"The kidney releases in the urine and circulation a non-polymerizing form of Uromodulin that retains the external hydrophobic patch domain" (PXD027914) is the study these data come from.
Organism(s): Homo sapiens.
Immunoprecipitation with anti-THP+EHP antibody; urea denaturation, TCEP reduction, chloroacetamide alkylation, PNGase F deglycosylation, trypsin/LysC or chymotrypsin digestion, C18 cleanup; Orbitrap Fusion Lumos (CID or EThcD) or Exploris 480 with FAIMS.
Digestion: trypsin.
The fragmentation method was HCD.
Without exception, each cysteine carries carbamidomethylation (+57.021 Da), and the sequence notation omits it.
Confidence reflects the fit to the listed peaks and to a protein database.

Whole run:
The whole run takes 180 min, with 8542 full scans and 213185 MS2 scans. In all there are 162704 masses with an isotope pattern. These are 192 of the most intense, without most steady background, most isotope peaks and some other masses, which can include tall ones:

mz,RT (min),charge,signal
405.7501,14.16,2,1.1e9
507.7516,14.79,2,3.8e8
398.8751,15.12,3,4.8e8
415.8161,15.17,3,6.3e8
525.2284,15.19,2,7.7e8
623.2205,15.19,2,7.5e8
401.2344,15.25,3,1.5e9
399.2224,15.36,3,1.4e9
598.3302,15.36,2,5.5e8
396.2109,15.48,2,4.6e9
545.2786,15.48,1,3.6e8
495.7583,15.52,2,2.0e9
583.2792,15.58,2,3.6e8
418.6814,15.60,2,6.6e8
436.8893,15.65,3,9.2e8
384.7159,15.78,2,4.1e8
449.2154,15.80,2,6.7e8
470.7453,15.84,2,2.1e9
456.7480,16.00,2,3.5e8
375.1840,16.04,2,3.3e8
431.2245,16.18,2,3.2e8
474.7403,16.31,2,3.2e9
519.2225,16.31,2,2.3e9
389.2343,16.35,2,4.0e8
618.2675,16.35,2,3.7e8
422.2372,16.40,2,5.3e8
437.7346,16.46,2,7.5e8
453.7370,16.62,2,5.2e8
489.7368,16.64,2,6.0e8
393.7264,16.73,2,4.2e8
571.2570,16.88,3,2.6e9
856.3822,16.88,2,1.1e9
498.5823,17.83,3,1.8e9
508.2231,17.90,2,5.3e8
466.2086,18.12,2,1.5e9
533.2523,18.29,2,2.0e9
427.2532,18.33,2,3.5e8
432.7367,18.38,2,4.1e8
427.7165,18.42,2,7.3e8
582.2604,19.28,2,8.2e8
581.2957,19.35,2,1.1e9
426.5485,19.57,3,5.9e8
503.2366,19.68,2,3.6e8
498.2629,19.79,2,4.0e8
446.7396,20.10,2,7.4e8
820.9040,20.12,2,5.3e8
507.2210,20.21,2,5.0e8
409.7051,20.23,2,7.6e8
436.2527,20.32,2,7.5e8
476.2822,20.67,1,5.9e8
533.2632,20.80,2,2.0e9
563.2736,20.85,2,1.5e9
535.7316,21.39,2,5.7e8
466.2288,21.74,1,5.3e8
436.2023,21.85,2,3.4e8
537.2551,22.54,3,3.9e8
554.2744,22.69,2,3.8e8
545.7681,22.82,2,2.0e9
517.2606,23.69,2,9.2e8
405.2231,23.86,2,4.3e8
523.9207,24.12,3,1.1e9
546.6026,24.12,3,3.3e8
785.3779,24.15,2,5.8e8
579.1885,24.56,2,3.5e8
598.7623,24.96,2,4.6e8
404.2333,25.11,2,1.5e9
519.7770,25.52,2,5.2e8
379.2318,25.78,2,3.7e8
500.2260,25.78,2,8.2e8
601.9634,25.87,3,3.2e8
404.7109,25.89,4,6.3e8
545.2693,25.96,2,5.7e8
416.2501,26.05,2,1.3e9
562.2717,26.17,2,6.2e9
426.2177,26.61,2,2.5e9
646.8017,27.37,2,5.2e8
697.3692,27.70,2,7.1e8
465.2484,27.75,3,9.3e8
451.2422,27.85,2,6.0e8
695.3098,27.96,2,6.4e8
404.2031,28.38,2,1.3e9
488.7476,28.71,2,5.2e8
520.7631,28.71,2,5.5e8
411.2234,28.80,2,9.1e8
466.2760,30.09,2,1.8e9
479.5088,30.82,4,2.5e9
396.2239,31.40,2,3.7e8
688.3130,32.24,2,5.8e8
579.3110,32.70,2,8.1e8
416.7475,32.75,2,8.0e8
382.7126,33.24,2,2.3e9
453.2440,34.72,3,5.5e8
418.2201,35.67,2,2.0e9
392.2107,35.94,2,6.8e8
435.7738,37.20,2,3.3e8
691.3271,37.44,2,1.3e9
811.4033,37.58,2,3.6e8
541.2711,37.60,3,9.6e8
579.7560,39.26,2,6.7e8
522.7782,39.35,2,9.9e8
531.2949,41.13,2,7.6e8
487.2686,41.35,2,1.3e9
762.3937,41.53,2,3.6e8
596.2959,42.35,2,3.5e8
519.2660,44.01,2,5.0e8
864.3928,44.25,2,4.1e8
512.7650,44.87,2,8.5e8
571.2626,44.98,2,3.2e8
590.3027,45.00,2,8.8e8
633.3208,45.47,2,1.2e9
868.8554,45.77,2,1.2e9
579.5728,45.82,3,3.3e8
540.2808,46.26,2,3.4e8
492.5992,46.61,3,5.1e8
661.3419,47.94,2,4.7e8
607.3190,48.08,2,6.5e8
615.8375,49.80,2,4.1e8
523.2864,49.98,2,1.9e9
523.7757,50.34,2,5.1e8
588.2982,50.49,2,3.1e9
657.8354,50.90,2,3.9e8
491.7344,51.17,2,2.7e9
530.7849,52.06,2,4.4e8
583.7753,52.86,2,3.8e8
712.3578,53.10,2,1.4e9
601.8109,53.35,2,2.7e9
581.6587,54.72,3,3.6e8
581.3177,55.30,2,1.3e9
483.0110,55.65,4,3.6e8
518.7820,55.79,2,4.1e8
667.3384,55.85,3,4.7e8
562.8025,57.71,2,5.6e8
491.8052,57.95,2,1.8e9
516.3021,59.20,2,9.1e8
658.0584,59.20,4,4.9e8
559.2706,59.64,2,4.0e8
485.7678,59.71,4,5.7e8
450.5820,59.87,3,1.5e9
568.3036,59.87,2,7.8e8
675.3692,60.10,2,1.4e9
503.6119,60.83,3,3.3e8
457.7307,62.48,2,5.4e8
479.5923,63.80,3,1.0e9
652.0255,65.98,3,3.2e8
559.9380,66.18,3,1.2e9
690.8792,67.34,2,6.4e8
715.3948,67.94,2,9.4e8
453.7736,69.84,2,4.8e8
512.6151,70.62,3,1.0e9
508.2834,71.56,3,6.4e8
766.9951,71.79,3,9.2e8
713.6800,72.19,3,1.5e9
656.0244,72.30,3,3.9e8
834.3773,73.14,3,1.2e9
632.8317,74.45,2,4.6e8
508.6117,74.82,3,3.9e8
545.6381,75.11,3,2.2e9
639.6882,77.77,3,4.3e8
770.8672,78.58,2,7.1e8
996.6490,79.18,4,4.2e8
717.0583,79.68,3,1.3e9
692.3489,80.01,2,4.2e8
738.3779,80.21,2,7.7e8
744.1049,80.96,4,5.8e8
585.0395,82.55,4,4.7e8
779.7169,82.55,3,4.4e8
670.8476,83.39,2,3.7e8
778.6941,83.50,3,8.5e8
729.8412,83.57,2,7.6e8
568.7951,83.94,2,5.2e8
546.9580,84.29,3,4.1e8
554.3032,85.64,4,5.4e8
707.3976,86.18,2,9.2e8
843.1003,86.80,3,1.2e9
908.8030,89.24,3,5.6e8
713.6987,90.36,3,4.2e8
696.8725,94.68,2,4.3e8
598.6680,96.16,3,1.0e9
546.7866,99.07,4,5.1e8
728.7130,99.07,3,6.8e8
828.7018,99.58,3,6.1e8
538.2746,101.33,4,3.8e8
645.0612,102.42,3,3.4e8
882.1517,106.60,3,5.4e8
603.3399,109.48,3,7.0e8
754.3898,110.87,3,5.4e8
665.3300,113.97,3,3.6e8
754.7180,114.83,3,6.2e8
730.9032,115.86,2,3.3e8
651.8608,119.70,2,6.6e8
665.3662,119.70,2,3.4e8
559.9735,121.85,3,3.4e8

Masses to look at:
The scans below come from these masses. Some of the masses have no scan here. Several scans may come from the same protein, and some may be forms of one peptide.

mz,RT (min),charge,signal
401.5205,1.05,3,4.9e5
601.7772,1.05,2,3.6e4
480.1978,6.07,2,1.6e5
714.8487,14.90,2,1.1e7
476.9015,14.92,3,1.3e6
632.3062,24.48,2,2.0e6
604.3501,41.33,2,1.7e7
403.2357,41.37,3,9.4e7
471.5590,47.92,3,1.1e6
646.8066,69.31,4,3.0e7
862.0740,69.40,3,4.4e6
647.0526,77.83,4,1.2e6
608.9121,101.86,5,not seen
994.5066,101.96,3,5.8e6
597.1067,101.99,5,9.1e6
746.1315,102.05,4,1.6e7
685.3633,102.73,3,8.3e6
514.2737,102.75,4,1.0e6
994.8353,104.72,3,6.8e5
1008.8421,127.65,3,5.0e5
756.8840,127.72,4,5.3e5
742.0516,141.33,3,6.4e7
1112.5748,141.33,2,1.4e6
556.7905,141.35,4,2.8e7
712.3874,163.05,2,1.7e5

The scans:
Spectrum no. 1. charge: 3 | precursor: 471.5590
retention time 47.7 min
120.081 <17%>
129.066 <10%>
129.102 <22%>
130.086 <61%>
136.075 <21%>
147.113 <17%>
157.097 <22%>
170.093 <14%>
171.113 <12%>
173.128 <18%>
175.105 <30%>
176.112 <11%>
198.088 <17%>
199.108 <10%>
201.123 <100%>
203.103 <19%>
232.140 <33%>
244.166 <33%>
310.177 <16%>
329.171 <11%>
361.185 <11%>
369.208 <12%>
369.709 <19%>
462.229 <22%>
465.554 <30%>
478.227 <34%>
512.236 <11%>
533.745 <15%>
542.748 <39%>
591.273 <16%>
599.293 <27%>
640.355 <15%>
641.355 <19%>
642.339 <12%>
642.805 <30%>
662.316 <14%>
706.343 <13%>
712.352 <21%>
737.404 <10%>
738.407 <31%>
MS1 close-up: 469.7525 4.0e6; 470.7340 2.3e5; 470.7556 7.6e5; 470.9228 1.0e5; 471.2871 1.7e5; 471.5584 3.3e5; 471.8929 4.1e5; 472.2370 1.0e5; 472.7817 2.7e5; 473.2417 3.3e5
Fragment annotation: none made
First choice: no confident match

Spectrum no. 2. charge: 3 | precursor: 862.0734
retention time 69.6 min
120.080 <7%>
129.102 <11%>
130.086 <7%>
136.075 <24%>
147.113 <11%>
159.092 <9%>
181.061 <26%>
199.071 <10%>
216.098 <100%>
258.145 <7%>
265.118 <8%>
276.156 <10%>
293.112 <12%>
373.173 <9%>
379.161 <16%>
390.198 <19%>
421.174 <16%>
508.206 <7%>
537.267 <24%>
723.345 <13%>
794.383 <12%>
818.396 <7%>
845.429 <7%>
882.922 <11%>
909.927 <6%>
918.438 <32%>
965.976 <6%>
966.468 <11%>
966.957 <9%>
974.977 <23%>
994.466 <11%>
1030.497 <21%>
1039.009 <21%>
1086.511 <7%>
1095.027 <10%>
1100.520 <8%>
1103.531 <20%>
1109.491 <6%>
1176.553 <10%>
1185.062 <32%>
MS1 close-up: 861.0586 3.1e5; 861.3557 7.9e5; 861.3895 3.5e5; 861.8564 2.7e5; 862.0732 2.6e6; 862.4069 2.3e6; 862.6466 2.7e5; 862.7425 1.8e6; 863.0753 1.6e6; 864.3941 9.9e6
Fragment annotation: 120.080 is Imm-F, 129.102 is y(1)-18, 130.086 is y(1)-17, 136.075 is Imm-Y, 147.113 is y(1), 159.092 is Imm-W, 199.071 is b(2)-17, 216.098 is b(2), 258.145 is y(2)-18, 265.118 is int. YE-28, 276.156 is y(2), 293.112 is int. YE, 373.173 is y(3)-17, 379.161 is b(3), 390.198 is y(3), 421.174 is int. QYE, 508.206 is b(4), 537.267 is y(4), 723.345 is y(5), 794.383 is y(6), 818.396 is y(13)^2, 882.922 is y(14)^2, 909.927 is y(15)-17^2, 918.438 is y(15)^2, 965.976 is y(16)-18^2, 966.468 is y(16)-17^2, 974.977 is y(16)^2, 994.466 is y(8), 1030.497 is y(17)-17^2, 1039.009 is y(17)^2, 1095.027 is y(18)-17^2, 1103.531 is y(18)^2, 1109.491 is y(9), 1176.553 is y(19)-17^2, 1185.062 is y(19)^2
First choice: SQYEQLAEQNRKDAEAWFNEK
How sure: 0.99
From: Keratin, type I cytoskeletal 10 (KRT10, P13645) (or a close relative), a common contaminant

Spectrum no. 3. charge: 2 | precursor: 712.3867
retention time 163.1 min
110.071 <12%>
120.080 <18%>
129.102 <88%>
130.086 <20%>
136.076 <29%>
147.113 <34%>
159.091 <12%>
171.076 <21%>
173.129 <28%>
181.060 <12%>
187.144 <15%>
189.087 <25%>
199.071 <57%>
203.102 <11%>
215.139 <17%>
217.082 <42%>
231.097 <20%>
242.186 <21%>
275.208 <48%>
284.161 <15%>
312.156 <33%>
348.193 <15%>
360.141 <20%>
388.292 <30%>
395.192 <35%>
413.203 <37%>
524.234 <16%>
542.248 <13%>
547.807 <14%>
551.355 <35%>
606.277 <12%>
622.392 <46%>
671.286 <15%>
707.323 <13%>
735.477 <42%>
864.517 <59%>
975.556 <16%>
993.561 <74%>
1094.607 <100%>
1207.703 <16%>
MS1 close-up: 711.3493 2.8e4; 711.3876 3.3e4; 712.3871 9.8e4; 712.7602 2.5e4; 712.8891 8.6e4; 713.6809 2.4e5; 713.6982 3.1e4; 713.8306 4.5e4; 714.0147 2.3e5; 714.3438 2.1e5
Fragment annotation: 129.102 is y(1)-18, 130.086 is y(1)-17, 136.076 is Imm-Y, 147.113 is y(1), 187.144 is int. LT-28, 189.087 is a(2), 199.071 is b(2)-18, 203.102 is int. TE-28, 215.139 is int. LT, 217.082 is b(2), 231.097 is int. TE, 242.186 is int. LK, 275.208 is y(2), 312.156 is b(3)-18, 348.193 is int. LAY, 360.141 is int. TEE, 388.292 is y(3), 413.203 is b(4)-18, 542.248 is b(5)-18, 547.807 is y(9)^2, 551.355 is y(4), 622.392 is y(5), 671.286 is b(6)-18, 735.477 is y(6), 864.517 is y(7), 975.556 is y(8)-18, 993.561 is y(8), 1094.607 is y(9), 1207.703 is y(10)
First choice: ESLTEELAYLKK
How sure: 0.99
From: Keratin, type I cytoskeletal 10 (KRT10, P13645) (or a close relative), a common contaminant

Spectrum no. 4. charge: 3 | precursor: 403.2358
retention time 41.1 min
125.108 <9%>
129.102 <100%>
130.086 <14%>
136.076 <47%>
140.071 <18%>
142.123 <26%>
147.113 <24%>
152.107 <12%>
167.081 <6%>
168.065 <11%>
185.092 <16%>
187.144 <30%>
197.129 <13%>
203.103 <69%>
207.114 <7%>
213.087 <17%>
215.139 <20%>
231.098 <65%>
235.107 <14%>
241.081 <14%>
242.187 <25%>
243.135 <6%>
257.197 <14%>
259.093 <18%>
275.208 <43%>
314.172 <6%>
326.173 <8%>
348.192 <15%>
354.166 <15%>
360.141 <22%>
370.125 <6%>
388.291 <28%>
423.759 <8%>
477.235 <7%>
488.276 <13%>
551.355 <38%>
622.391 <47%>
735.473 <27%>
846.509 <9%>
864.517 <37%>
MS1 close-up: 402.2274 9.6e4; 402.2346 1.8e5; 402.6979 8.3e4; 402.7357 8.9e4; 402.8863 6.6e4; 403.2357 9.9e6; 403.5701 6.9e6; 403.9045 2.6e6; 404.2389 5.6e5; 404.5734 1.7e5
Compared with scan 3, the neutral mass is about 216.07 Da lighter. Shared peaks include that scan's y(1), y(2), y(3), y(4), y(5), y(6) and y(7).
Fragment annotation: 129.102 is y(1)-18, 130.086 is y(1)-17, 136.076 is Imm-Y, 147.113 is y(1), 187.144 is a(2), 197.129 is b(2)-18, 203.103 is int. TE-28, 207.114 is int. AY-28, 213.087 is int. TE-18, 215.139 is b(2), 231.098 is int. TE, 235.107 is int. AY, 241.081 is int. EE-18, 242.187 is int. LK, 243.135 is int. EL, 257.197 is y(2)-18, 259.093 is int. EE, 275.208 is y(2), 314.172 is int. ELA, 326.173 is b(3)-18, 348.192 is int. LAY, 360.141 is int. TEE, 388.291 is y(3), 423.759 is y(7)-18^2, 477.235 is int. ELAY, 488.276 is y(8)-18^2, 551.355 is y(4), 622.391 is y(5), 735.473 is y(6), 846.509 is y(7)-18, 864.517 is y(7)
First choice: LTEELAYLKK
How sure: 0.99
From: Keratin, type I cytoskeletal 10 (KRT10, P13645) (or a close relative), a common contaminant

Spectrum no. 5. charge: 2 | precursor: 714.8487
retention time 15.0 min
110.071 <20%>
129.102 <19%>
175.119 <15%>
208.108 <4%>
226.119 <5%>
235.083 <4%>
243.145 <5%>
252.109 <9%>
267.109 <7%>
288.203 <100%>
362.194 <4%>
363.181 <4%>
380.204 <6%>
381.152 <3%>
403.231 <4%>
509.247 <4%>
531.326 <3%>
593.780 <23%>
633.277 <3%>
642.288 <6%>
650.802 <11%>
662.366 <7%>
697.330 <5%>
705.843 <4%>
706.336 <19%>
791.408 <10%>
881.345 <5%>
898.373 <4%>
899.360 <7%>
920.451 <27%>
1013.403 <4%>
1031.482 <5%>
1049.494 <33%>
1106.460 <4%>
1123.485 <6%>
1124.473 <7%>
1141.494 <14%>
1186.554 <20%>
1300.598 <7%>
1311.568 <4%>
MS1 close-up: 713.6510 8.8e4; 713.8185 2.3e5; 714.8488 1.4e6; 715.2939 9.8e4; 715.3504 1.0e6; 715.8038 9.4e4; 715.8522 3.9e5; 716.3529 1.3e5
Fragment annotation: 110.071 is Imm-H, 175.119 is y(1), 226.119 is b(2)-17, 243.145 is b(2), 252.109 is int. NH, 267.109 is int. HE, 288.203 is y(2), 362.194 is b(3)-18, 363.181 is b(3)-17, 380.204 is b(3), 381.152 is int. NHE, 403.231 is y(3), 509.247 is b(4), 531.326 is y(4), 593.780 is y(9)^2, 642.288 is y(10)-17^2, 650.802 is y(10)^2, 662.366 is y(5), 705.843 is p-18^2, 706.336 is p-17^2, 791.408 is y(6), 881.345 is b(7)-17, 898.373 is b(7), 920.451 is y(7), 1031.482 is y(8)-18, 1049.494 is y(8), 1123.485 is b(9)-18, 1124.473 is b(9)-17, 1141.494 is b(9), 1186.554 is y(9), 1300.598 is y(10)
First choice: KNHEEEMKDLR
How sure: 0.99
From: Keratin, type I cytoskeletal 10 (KRT10, P13645) (or a close relative), a common contaminant

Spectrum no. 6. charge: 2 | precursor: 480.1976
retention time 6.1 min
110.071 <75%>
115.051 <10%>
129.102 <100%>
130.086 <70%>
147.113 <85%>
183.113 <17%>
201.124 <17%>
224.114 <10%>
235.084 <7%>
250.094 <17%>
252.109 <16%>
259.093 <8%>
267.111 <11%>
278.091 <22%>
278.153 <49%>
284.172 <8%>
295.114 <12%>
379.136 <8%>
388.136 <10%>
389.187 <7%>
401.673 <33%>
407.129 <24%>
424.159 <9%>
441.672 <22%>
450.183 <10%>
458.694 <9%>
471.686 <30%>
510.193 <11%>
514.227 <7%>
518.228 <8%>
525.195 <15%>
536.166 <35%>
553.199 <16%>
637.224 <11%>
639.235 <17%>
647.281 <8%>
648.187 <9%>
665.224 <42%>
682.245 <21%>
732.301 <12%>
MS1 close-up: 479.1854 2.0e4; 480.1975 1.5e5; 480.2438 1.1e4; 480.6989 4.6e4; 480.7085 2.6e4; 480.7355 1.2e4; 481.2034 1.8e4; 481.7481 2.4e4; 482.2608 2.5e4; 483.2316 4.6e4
Fragment annotation: 110.071 is Imm-H, 129.102 is y(1)-18, 130.086 is y(1)-17, 147.113 is y(1), 259.093 is int. EE, 267.111 is int. HE, 278.091 is b(2)-17, 278.153 is y(2), 295.114 is b(2), 388.136 is int. EEE, 389.187 is y(3)-18, 401.673 is y(6)^2, 407.129 is b(3)-17, 424.159 is b(3), 471.686 is p-17^2, 518.228 is y(4)-18, 525.195 is int. HEEE, 553.199 is b(4), 682.245 is b(5)
First choice: [+43.0058]-NHEEEMK
How sure: 0.90
From: Keratin, type I cytoskeletal 10 (KRT10, P13645) (or a close relative), a common contaminant

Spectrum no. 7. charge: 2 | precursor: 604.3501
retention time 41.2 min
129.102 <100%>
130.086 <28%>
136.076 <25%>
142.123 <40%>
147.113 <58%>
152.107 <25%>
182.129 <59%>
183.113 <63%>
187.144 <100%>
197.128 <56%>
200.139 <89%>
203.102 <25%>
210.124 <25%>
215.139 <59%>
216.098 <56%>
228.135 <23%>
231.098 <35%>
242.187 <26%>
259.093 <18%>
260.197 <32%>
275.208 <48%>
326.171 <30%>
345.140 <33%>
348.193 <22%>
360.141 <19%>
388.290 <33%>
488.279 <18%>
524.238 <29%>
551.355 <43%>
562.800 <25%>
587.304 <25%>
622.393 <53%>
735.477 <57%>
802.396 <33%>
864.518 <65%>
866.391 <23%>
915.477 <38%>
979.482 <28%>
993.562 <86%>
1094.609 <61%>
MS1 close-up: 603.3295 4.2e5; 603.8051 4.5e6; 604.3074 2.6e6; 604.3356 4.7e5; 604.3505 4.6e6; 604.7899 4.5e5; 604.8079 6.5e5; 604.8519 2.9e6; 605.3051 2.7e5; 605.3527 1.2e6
The same neutral mass as scan 4, at another charge and at about the same time. The peaks in common include that scan's b(2), y(1), y(2), y(3), y(4), y(5), y(6) and y(7).
Fragment annotation: 129.102 is y(1)-18, 130.086 is y(1)-17, 136.076 is Imm-Y, 147.113 is y(1), 187.144 is a(2), 197.128 is b(2)-18, 203.102 is int. TE-28, 215.139 is b(2), 231.098 is int. TE, 242.187 is int. LK, 259.093 is int. EE, 275.208 is y(2), 326.171 is b(3)-18, 348.193 is int. LAY, 360.141 is int. TEE, 388.290 is y(3), 488.279 is y(8)-18^2, 551.355 is y(4), 622.393 is y(5), 735.477 is y(6), 802.396 is b(7)-18, 864.518 is y(7), 915.477 is b(8)-18, 993.562 is y(8), 1094.609 is y(9)
First choice: LTEELAYLKK
How sure: 0.99
From: Keratin, type I cytoskeletal 10 (KRT10, P13645) (or a close relative), a common contaminant

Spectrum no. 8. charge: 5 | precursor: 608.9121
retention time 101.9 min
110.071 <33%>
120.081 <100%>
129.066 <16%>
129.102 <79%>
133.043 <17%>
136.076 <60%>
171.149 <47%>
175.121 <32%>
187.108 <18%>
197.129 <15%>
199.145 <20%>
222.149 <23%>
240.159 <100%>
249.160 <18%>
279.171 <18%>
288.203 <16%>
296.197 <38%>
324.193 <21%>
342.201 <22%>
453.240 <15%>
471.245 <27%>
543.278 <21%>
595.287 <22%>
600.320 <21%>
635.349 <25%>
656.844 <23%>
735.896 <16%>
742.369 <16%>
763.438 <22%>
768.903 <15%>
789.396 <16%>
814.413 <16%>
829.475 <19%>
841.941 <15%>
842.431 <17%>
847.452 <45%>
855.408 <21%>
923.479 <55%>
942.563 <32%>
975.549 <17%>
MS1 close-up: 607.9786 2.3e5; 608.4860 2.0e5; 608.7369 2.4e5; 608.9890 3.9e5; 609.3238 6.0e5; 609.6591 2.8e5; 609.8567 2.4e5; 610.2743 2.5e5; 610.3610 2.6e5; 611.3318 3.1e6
Fragment annotation: 136.076 is Imm-Y, 175.121 is y(1), 288.203 is y(2), 656.844 is y(11)^2, 768.903 is y(13)-17^2, 789.396 is b(7), 841.941 is y(14)^2, 847.452 is y(7), 975.549 is y(8)
First choice: SKELTTEIDNNIEQISSYKSEITELR
How sure: 0.90
From: Keratin, type I cytoskeletal 10 (KRT10, P13645) (or a close relative), a common contaminant

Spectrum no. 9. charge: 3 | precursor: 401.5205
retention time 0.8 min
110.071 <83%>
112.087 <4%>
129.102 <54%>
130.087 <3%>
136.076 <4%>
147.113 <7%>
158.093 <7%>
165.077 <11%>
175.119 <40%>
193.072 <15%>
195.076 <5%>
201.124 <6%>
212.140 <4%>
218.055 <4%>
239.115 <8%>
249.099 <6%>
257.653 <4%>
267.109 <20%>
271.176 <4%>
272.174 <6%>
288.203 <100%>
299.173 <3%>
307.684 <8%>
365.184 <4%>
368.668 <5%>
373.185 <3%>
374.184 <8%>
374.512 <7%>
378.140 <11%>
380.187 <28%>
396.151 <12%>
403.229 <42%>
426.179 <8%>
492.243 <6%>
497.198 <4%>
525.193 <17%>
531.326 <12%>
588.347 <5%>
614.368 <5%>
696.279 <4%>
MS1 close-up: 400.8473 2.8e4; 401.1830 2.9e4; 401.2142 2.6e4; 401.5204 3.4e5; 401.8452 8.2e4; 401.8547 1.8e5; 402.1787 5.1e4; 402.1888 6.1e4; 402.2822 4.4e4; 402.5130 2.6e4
Compared with scan 5, the neutral mass is about 226.14 Da lighter. Shared peaks include that scan's y(1), y(2), y(3) and y(4).
Fragment annotation: 110.071 is Imm-H, 112.087 is Imm-R-17, 158.093 is y(1)-17, 175.119 is y(1), 239.115 is a(2), 249.099 is b(2)-18, 257.653 is y(4)-17^2, 267.109 is b(2), 271.176 is y(2)-17, 288.203 is y(2), 378.140 is b(3)-18, 380.187 is p-64^3, 396.151 is b(3), 403.229 is y(3), 497.198 is a(4), 525.193 is b(4), 531.326 is y(4)
First choice: HEEEM[+15.9949]KDLR
How sure: 0.99
From: Keratin, type I cytoskeletal 10 (KRT10, P13645) (or a close relative), a common contaminant

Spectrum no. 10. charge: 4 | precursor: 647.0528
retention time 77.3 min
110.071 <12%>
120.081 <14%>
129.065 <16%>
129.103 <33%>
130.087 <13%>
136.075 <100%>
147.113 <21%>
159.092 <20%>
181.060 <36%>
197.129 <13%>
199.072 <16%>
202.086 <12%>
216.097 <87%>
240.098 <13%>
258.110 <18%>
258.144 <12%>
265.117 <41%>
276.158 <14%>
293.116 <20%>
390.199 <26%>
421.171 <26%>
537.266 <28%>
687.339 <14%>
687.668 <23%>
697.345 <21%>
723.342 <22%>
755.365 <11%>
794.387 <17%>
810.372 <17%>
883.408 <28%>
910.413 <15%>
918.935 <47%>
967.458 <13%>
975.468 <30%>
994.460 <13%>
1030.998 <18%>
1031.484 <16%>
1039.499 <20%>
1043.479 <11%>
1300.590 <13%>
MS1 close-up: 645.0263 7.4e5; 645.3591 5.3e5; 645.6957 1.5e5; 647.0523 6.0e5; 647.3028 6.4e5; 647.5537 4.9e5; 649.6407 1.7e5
Against scan 2, the neutral mass is about 0.98 Da heavier. Shared peaks include scan 2's b(2), y(1), y(2), y(3), y(4), y(5), y(6) and y(8). Moved by the same mass, divided by the ion's charge: that scan's y(14)^2 to 883.408, y(15)^2 to 918.935, y(16)^2 to 975.468, y(17)^2 to 1039.499.
Fragment annotation: 120.081 is Imm-F, 129.103 is y(1)-18, 130.087 is y(1)-17, 136.075 is Imm-Y, 147.113 is y(1), 159.092 is Imm-W, 199.072 is b(2)-17, 216.097 is b(2), 240.098 is int. EQ-18, 258.110 is int. EQ, 258.144 is y(2)-18, 276.158 is y(2), 390.199 is y(3), 421.171 is int. QYE, 537.266 is y(4), 697.345 is y(11)^2, 723.342 is y(5), 794.387 is y(6), 810.372 is y(13)-17^2, 883.408 is y(14)^2, 910.413 is y(15)-17^2, 918.935 is y(15)^2, 975.468 is y(16)^2, 994.460 is y(8), 1039.499 is y(17)^2
First choice: SQYEQLAEQN[+0.9840]RKDAEAWFNEK
How sure: 0.85
Not ruled out: SQYEQLAEQ[+0.9840]NRKDAEAWFNEK [0.15]
The fragments leave the site open.
From: Keratin, type I cytoskeletal 10 (KRT10, P13645) (or a close relative), a common contaminant

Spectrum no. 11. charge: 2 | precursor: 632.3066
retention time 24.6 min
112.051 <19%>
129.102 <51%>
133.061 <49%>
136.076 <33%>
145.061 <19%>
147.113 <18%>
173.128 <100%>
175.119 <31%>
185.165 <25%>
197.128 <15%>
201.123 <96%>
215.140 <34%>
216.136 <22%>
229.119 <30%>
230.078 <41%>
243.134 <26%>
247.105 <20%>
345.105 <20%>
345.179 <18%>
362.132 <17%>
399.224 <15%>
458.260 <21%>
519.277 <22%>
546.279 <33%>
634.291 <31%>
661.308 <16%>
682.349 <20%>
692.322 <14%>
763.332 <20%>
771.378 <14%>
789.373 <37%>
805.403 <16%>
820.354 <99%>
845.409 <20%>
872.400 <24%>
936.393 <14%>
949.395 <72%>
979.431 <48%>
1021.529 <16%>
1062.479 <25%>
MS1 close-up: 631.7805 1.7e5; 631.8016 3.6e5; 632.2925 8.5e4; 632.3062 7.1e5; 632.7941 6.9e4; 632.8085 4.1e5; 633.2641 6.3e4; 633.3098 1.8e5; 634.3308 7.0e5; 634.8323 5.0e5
Fragment annotation: 133.061 is y(1), 216.136 is b(2), 230.078 is y(2)-17, 247.105 is y(2), 345.105 is y(3)-17, 345.179 is b(3), 362.132 is y(3), 458.260 is b(4)
First choice: SKELTTEIDNN
How sure: 0.99
From: Keratin, type I cytoskeletal 10 (KRT10, P13645) (or a close relative), a common contaminant

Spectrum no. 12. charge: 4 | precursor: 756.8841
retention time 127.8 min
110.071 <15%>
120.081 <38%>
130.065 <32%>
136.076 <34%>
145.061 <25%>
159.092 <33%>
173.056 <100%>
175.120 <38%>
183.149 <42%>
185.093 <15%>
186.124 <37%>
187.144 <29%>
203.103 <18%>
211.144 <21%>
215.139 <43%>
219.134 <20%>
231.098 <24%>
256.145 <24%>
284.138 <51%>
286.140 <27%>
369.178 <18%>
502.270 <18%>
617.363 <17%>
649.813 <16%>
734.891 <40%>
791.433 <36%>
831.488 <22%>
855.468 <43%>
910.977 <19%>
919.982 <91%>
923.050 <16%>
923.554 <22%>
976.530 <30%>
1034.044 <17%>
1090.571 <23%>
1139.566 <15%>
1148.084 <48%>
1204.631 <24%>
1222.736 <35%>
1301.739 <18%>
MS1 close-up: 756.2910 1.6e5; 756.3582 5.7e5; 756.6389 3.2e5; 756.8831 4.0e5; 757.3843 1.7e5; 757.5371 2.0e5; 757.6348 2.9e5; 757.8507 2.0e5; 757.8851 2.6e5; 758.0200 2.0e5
Fragment annotation: 136.076 is Imm-Y, 145.061 is a(1), 173.056 is b(1), 175.120 is y(1), 185.093 is int. TT-18, 187.144 is int. LT-28, 203.103 is int. TT, 215.139 is int. LT, 231.098 is int. TE, 286.140 is b(2), 369.178 is b(3)-18, 734.891 is y(12)^2, 791.433 is y(13)^2, 855.468 is y(14)^2, 910.977 is y(15)-18^2, 919.982 is y(15)^2, 976.530 is y(16)^2, 1090.571 is y(18)^2, 1139.566 is y(19)-17^2, 1148.084 is y(19)^2, 1204.631 is y(20)^2
First choice: [+43.0058]-ELTTEIDNNIEQISSYKSEITELRR
How sure: 0.85
Not ruled out: something unlisted [0.15]
From: Keratin, type I cytoskeletal 10 (KRT10, P13645) (or a close relative), a common contaminant

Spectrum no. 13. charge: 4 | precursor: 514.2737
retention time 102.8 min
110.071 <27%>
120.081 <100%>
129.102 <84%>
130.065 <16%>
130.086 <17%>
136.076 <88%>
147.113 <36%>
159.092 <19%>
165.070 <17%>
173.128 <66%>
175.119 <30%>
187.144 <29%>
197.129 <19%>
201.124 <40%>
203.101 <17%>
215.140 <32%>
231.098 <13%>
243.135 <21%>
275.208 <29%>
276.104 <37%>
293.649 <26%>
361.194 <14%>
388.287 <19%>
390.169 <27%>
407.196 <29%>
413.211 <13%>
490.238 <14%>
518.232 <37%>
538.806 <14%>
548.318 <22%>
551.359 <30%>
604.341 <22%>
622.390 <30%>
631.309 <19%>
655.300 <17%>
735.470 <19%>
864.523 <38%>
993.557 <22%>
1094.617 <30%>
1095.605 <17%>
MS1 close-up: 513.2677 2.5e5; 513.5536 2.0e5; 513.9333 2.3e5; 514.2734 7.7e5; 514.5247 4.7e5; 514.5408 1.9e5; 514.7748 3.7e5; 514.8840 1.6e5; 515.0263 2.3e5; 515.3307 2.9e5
Relative to scan 3, this peptide measures about 630.31 Da heavier. Shared peaks include that scan's y(2), y(3), y(4), y(5), y(6), y(7), y(8) and y(9).
Fragment annotation: 129.102 is y(1)-18, 130.086 is y(1)-17, 136.076 is Imm-Y, 147.113 is y(1), 173.128 is int. SL-28, 201.124 is int. SL, 203.101 is int. TE-28, 215.140 is a(2), 231.098 is int. TE, 243.135 is b(2), 275.208 is y(2), 276.104 is int. M[+15.9949]Q, 388.287 is y(3), 390.169 is b(3), 518.232 is b(4), 538.806 is y(9)-18^2, 551.359 is y(4), 604.341 is y(10)^2, 622.390 is y(5), 631.309 is b(5), 735.470 is y(6), 864.523 is y(7), 993.557 is y(8), 1094.617 is y(9)
First choice: LEM[+15.9949]QIESLTEELAYLKK
How sure: 0.99
From: Keratin, type I cytoskeletal 10 (KRT10, P13645) (or a close relative), a common contaminant

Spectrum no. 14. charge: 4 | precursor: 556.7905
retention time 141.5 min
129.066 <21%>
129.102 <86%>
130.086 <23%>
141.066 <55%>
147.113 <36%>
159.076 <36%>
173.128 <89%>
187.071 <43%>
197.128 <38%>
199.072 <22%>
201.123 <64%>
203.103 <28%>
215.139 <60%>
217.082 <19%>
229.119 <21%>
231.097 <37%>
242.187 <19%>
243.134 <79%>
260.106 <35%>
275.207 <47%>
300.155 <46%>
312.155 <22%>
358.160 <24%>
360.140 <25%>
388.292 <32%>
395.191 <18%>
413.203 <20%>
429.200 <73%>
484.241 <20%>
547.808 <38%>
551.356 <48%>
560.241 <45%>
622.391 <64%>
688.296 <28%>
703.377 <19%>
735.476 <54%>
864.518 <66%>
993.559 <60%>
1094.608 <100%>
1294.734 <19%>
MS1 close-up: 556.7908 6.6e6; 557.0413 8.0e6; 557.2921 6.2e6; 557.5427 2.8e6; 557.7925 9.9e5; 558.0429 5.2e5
Relative to scan 3, the neutral mass is about 800.37 Da heavier. The peaks in common include scan 3's y(3), y(4), y(5), y(6), y(7), y(8), y(9) and y(9)^2.
Fragment annotation: 129.102 is y(1)-18, 130.086 is y(1)-17, 147.113 is y(1), 159.076 is a(2), 173.128 is int. SL-28, 187.071 is b(2), 197.128 is int. LT-18, 199.072 is int. ES-18, 201.123 is int. SL, 203.103 is int. TE-28, 215.139 is int. LT, 217.082 is int. ES, 229.119 is int. DL, 231.097 is int. TE, 242.187 is int. LK, 243.134 is int. LE, 260.106 is int. MQ, 275.207 is y(2), 300.155 is b(3), 358.160 is int. DLE, 360.140 is int. TEE, 388.292 is y(3), 429.200 is b(4), 547.808 is y(9)^2, 551.356 is y(4), 560.241 is b(5), 622.391 is y(5), 688.296 is b(6), 703.377 is y(12)-18^2, 735.476 is y(6), 864.518 is y(7), 993.559 is y(8), 1094.608 is y(9), 1294.734 is y(11)
First choice: ADLEMQIESLTEELAYLKK
How sure: 0.99
From: Keratin, type I cytoskeletal 10 (KRT10, P13645) (or a close relative), a common contaminant

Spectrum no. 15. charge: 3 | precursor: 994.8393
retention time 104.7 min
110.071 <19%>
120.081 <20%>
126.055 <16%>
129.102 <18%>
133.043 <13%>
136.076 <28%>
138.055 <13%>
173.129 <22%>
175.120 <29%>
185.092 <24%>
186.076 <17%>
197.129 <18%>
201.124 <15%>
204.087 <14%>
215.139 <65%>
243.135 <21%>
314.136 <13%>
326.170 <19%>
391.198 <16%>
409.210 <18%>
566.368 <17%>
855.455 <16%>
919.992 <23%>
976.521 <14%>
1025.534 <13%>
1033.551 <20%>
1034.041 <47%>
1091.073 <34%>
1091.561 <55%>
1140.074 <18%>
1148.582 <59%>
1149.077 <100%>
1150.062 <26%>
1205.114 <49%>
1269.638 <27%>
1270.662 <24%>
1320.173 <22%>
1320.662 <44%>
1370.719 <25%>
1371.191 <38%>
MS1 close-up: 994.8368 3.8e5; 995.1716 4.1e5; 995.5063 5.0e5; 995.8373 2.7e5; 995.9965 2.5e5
Compared with scan 12, the neutral mass is about 42.01 Da lighter. Shared peaks include scan 12's y(1), y(14)^2, y(15)^2 and y(16)^2.
Fragment annotation: 136.076 is Imm-Y, 173.129 is int. IS-28, 175.120 is y(1), 201.124 is int. IS, 215.139 is a(2), 243.135 is b(2), 326.170 is b(3)-18, 855.455 is y(14)^2, 919.992 is y(15)^2, 976.521 is y(16)^2, 1033.551 is y(17)^2, 1091.073 is y(18)^2, 1140.074 is y(19)-17^2, 1148.582 is y(19)^2, 1149.077 is y(19)^2 iso1, 1205.114 is y(20)^2, 1269.638 is y(21)^2, 1320.173 is y(22)^2
First choice: ELTTEIDN[+0.9840]NIEQISSYKSEITELRR
How sure: 0.55
Not ruled out: ELTTEIDNN[+0.9840]IEQISSYKSEITELRR [0.35]
The fragments leave the site open.
From: Keratin, type I cytoskeletal 10 (KRT10, P13645) (or a close relative), a common contaminant

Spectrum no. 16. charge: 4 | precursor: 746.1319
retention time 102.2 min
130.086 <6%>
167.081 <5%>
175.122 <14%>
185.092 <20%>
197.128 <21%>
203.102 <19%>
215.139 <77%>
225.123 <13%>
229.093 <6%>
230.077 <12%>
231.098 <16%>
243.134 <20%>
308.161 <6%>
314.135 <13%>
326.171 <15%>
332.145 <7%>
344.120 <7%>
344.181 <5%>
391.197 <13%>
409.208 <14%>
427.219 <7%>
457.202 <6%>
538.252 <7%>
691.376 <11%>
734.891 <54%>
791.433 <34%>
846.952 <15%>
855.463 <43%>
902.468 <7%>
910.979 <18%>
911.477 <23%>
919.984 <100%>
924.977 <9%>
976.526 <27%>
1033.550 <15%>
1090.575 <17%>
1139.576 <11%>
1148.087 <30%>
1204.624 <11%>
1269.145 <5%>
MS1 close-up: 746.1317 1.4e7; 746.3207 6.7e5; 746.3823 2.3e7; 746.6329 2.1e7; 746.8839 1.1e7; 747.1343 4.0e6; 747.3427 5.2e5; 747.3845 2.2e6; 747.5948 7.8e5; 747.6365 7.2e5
Relative to scan 12, this peptide measures about 43.01 Da lighter. Shared peaks include that scan's y(12)^2, y(13)^2, y(14)^2, y(15)^2, y(16)^2, y(18)^2, y(19)^2 and y(20)^2. Shifted by that mass: that scan's b(2) to 243.134.
Fragment annotation: 175.122 is y(1), 185.092 is int. TT-18, 203.102 is int. TT, 215.139 is a(2), 225.123 is b(2)-18, 229.093 is int. NN, 230.077 is int. DN, 231.098 is int. TE, 243.134 is b(2), 314.135 is int. TTE-18, 326.171 is b(3)-18, 332.145 is int. TTE, 344.120 is int. DNN, 344.181 is b(3), 427.219 is b(4)-18, 457.202 is int. IDNN, 691.376 is y(11)^2, 734.891 is y(12)^2, 791.433 is y(13)^2, 846.952 is y(14)-17^2, 855.463 is y(14)^2, 910.979 is y(15)-18^2, 911.477 is y(15)-17^2, 919.984 is y(15)^2, 976.526 is y(16)^2, 1033.550 is y(17)^2, 1090.575 is y(18)^2, 1139.576 is y(19)-17^2, 1148.087 is y(19)^2, 1204.624 is y(20)^2, 1269.145 is y(21)^2
First choice: ELTTEIDNNIEQISSYKSEITELRR
How sure: 0.99
From: Keratin, type I cytoskeletal 10 (KRT10, P13645) (or a close relative), a common contaminant

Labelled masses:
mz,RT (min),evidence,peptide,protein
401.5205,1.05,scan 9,HEEEM[+15.9949]KDLR,"KRT10 (or a close relative), a contaminant"
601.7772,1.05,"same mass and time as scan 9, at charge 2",HEEEM[+15.9949]KDLR,"KRT10 (or a close relative), a contaminant"
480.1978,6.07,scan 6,[+43.0058]-NHEEEMK,"KRT10 (or a close relative), a contaminant"
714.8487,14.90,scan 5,KNHEEEMKDLR,"KRT10 (or a close relative), a contaminant"
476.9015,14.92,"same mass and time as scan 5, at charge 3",KNHEEEMKDLR,"KRT10 (or a close relative), a contaminant"
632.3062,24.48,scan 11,SKELTTEIDNN,"KRT10 (or a close relative), a contaminant"
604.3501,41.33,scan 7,LTEELAYLKK,"KRT10 (or a close relative), a contaminant"
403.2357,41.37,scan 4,LTEELAYLKK,"KRT10 (or a close relative), a contaminant"
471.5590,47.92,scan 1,not assigned,-
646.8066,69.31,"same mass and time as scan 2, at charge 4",SQYEQLAEQNRKDAEAWFNEK,"KRT10 (or a close relative), a contaminant"
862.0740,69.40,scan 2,SQYEQLAEQNRKDAEAWFNEK,"KRT10 (or a close relative), a contaminant"
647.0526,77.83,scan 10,SQYEQLAEQN[+0.9840]RKDAEAWFNEK (site uncertain),"KRT10 (or a close relative), a contaminant"
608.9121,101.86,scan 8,SKELTTEIDNNIEQISSYKSEITELR,"KRT10 (or a close relative), a contaminant"
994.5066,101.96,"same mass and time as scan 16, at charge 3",ELTTEIDNNIEQISSYKSEITELRR,"KRT10 (or a close relative), a contaminant"
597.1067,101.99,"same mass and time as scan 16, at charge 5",ELTTEIDNNIEQISSYKSEITELRR,"KRT10 (or a close relative), a contaminant"
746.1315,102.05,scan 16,ELTTEIDNNIEQISSYKSEITELRR,"KRT10 (or a close relative), a contaminant"
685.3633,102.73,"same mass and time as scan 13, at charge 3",LEM[+15.9949]QIESLTEELAYLKK,"KRT10 (or a close relative), a contaminant"
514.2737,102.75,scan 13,LEM[+15.9949]QIESLTEELAYLKK,"KRT10 (or a close relative), a contaminant"
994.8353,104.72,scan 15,ELTTEIDN[+0.9840]NIEQISSYKSEITELRR (site uncertain),"KRT10 (or a close relative), a contaminant"
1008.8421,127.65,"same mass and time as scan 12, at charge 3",[+43.0058]-ELTTEIDNNIEQISSYKSEITELRR,"KRT10 (or a close relative), a contaminant"
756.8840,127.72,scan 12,[+43.0058]-ELTTEIDNNIEQISSYKSEITELRR,"KRT10 (or a close relative), a contaminant"
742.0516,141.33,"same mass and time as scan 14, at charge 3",ADLEMQIESLTEELAYLKK,"KRT10 (or a close relative), a contaminant"
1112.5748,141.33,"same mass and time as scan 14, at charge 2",ADLEMQIESLTEELAYLKK,"KRT10 (or a close relative), a contaminant"
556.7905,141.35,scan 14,ADLEMQIESLTEELAYLKK,"KRT10 (or a close relative), a contaminant"
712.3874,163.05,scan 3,ESLTEELAYLKK,"KRT10 (or a close relative), a contaminant"

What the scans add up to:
- Scans 2, 3, 4, 5, 6, 7, 8, 9, 10, 11, 12, 13, 14, 15 and 16: 11 peptides of Keratin, type I cytoskeletal 10 (KRT10, P13645), a common contaminant. These scans cover residues 267-295 and 323-370 of its 584 residues. 1 of the peptides could also come from a close relative.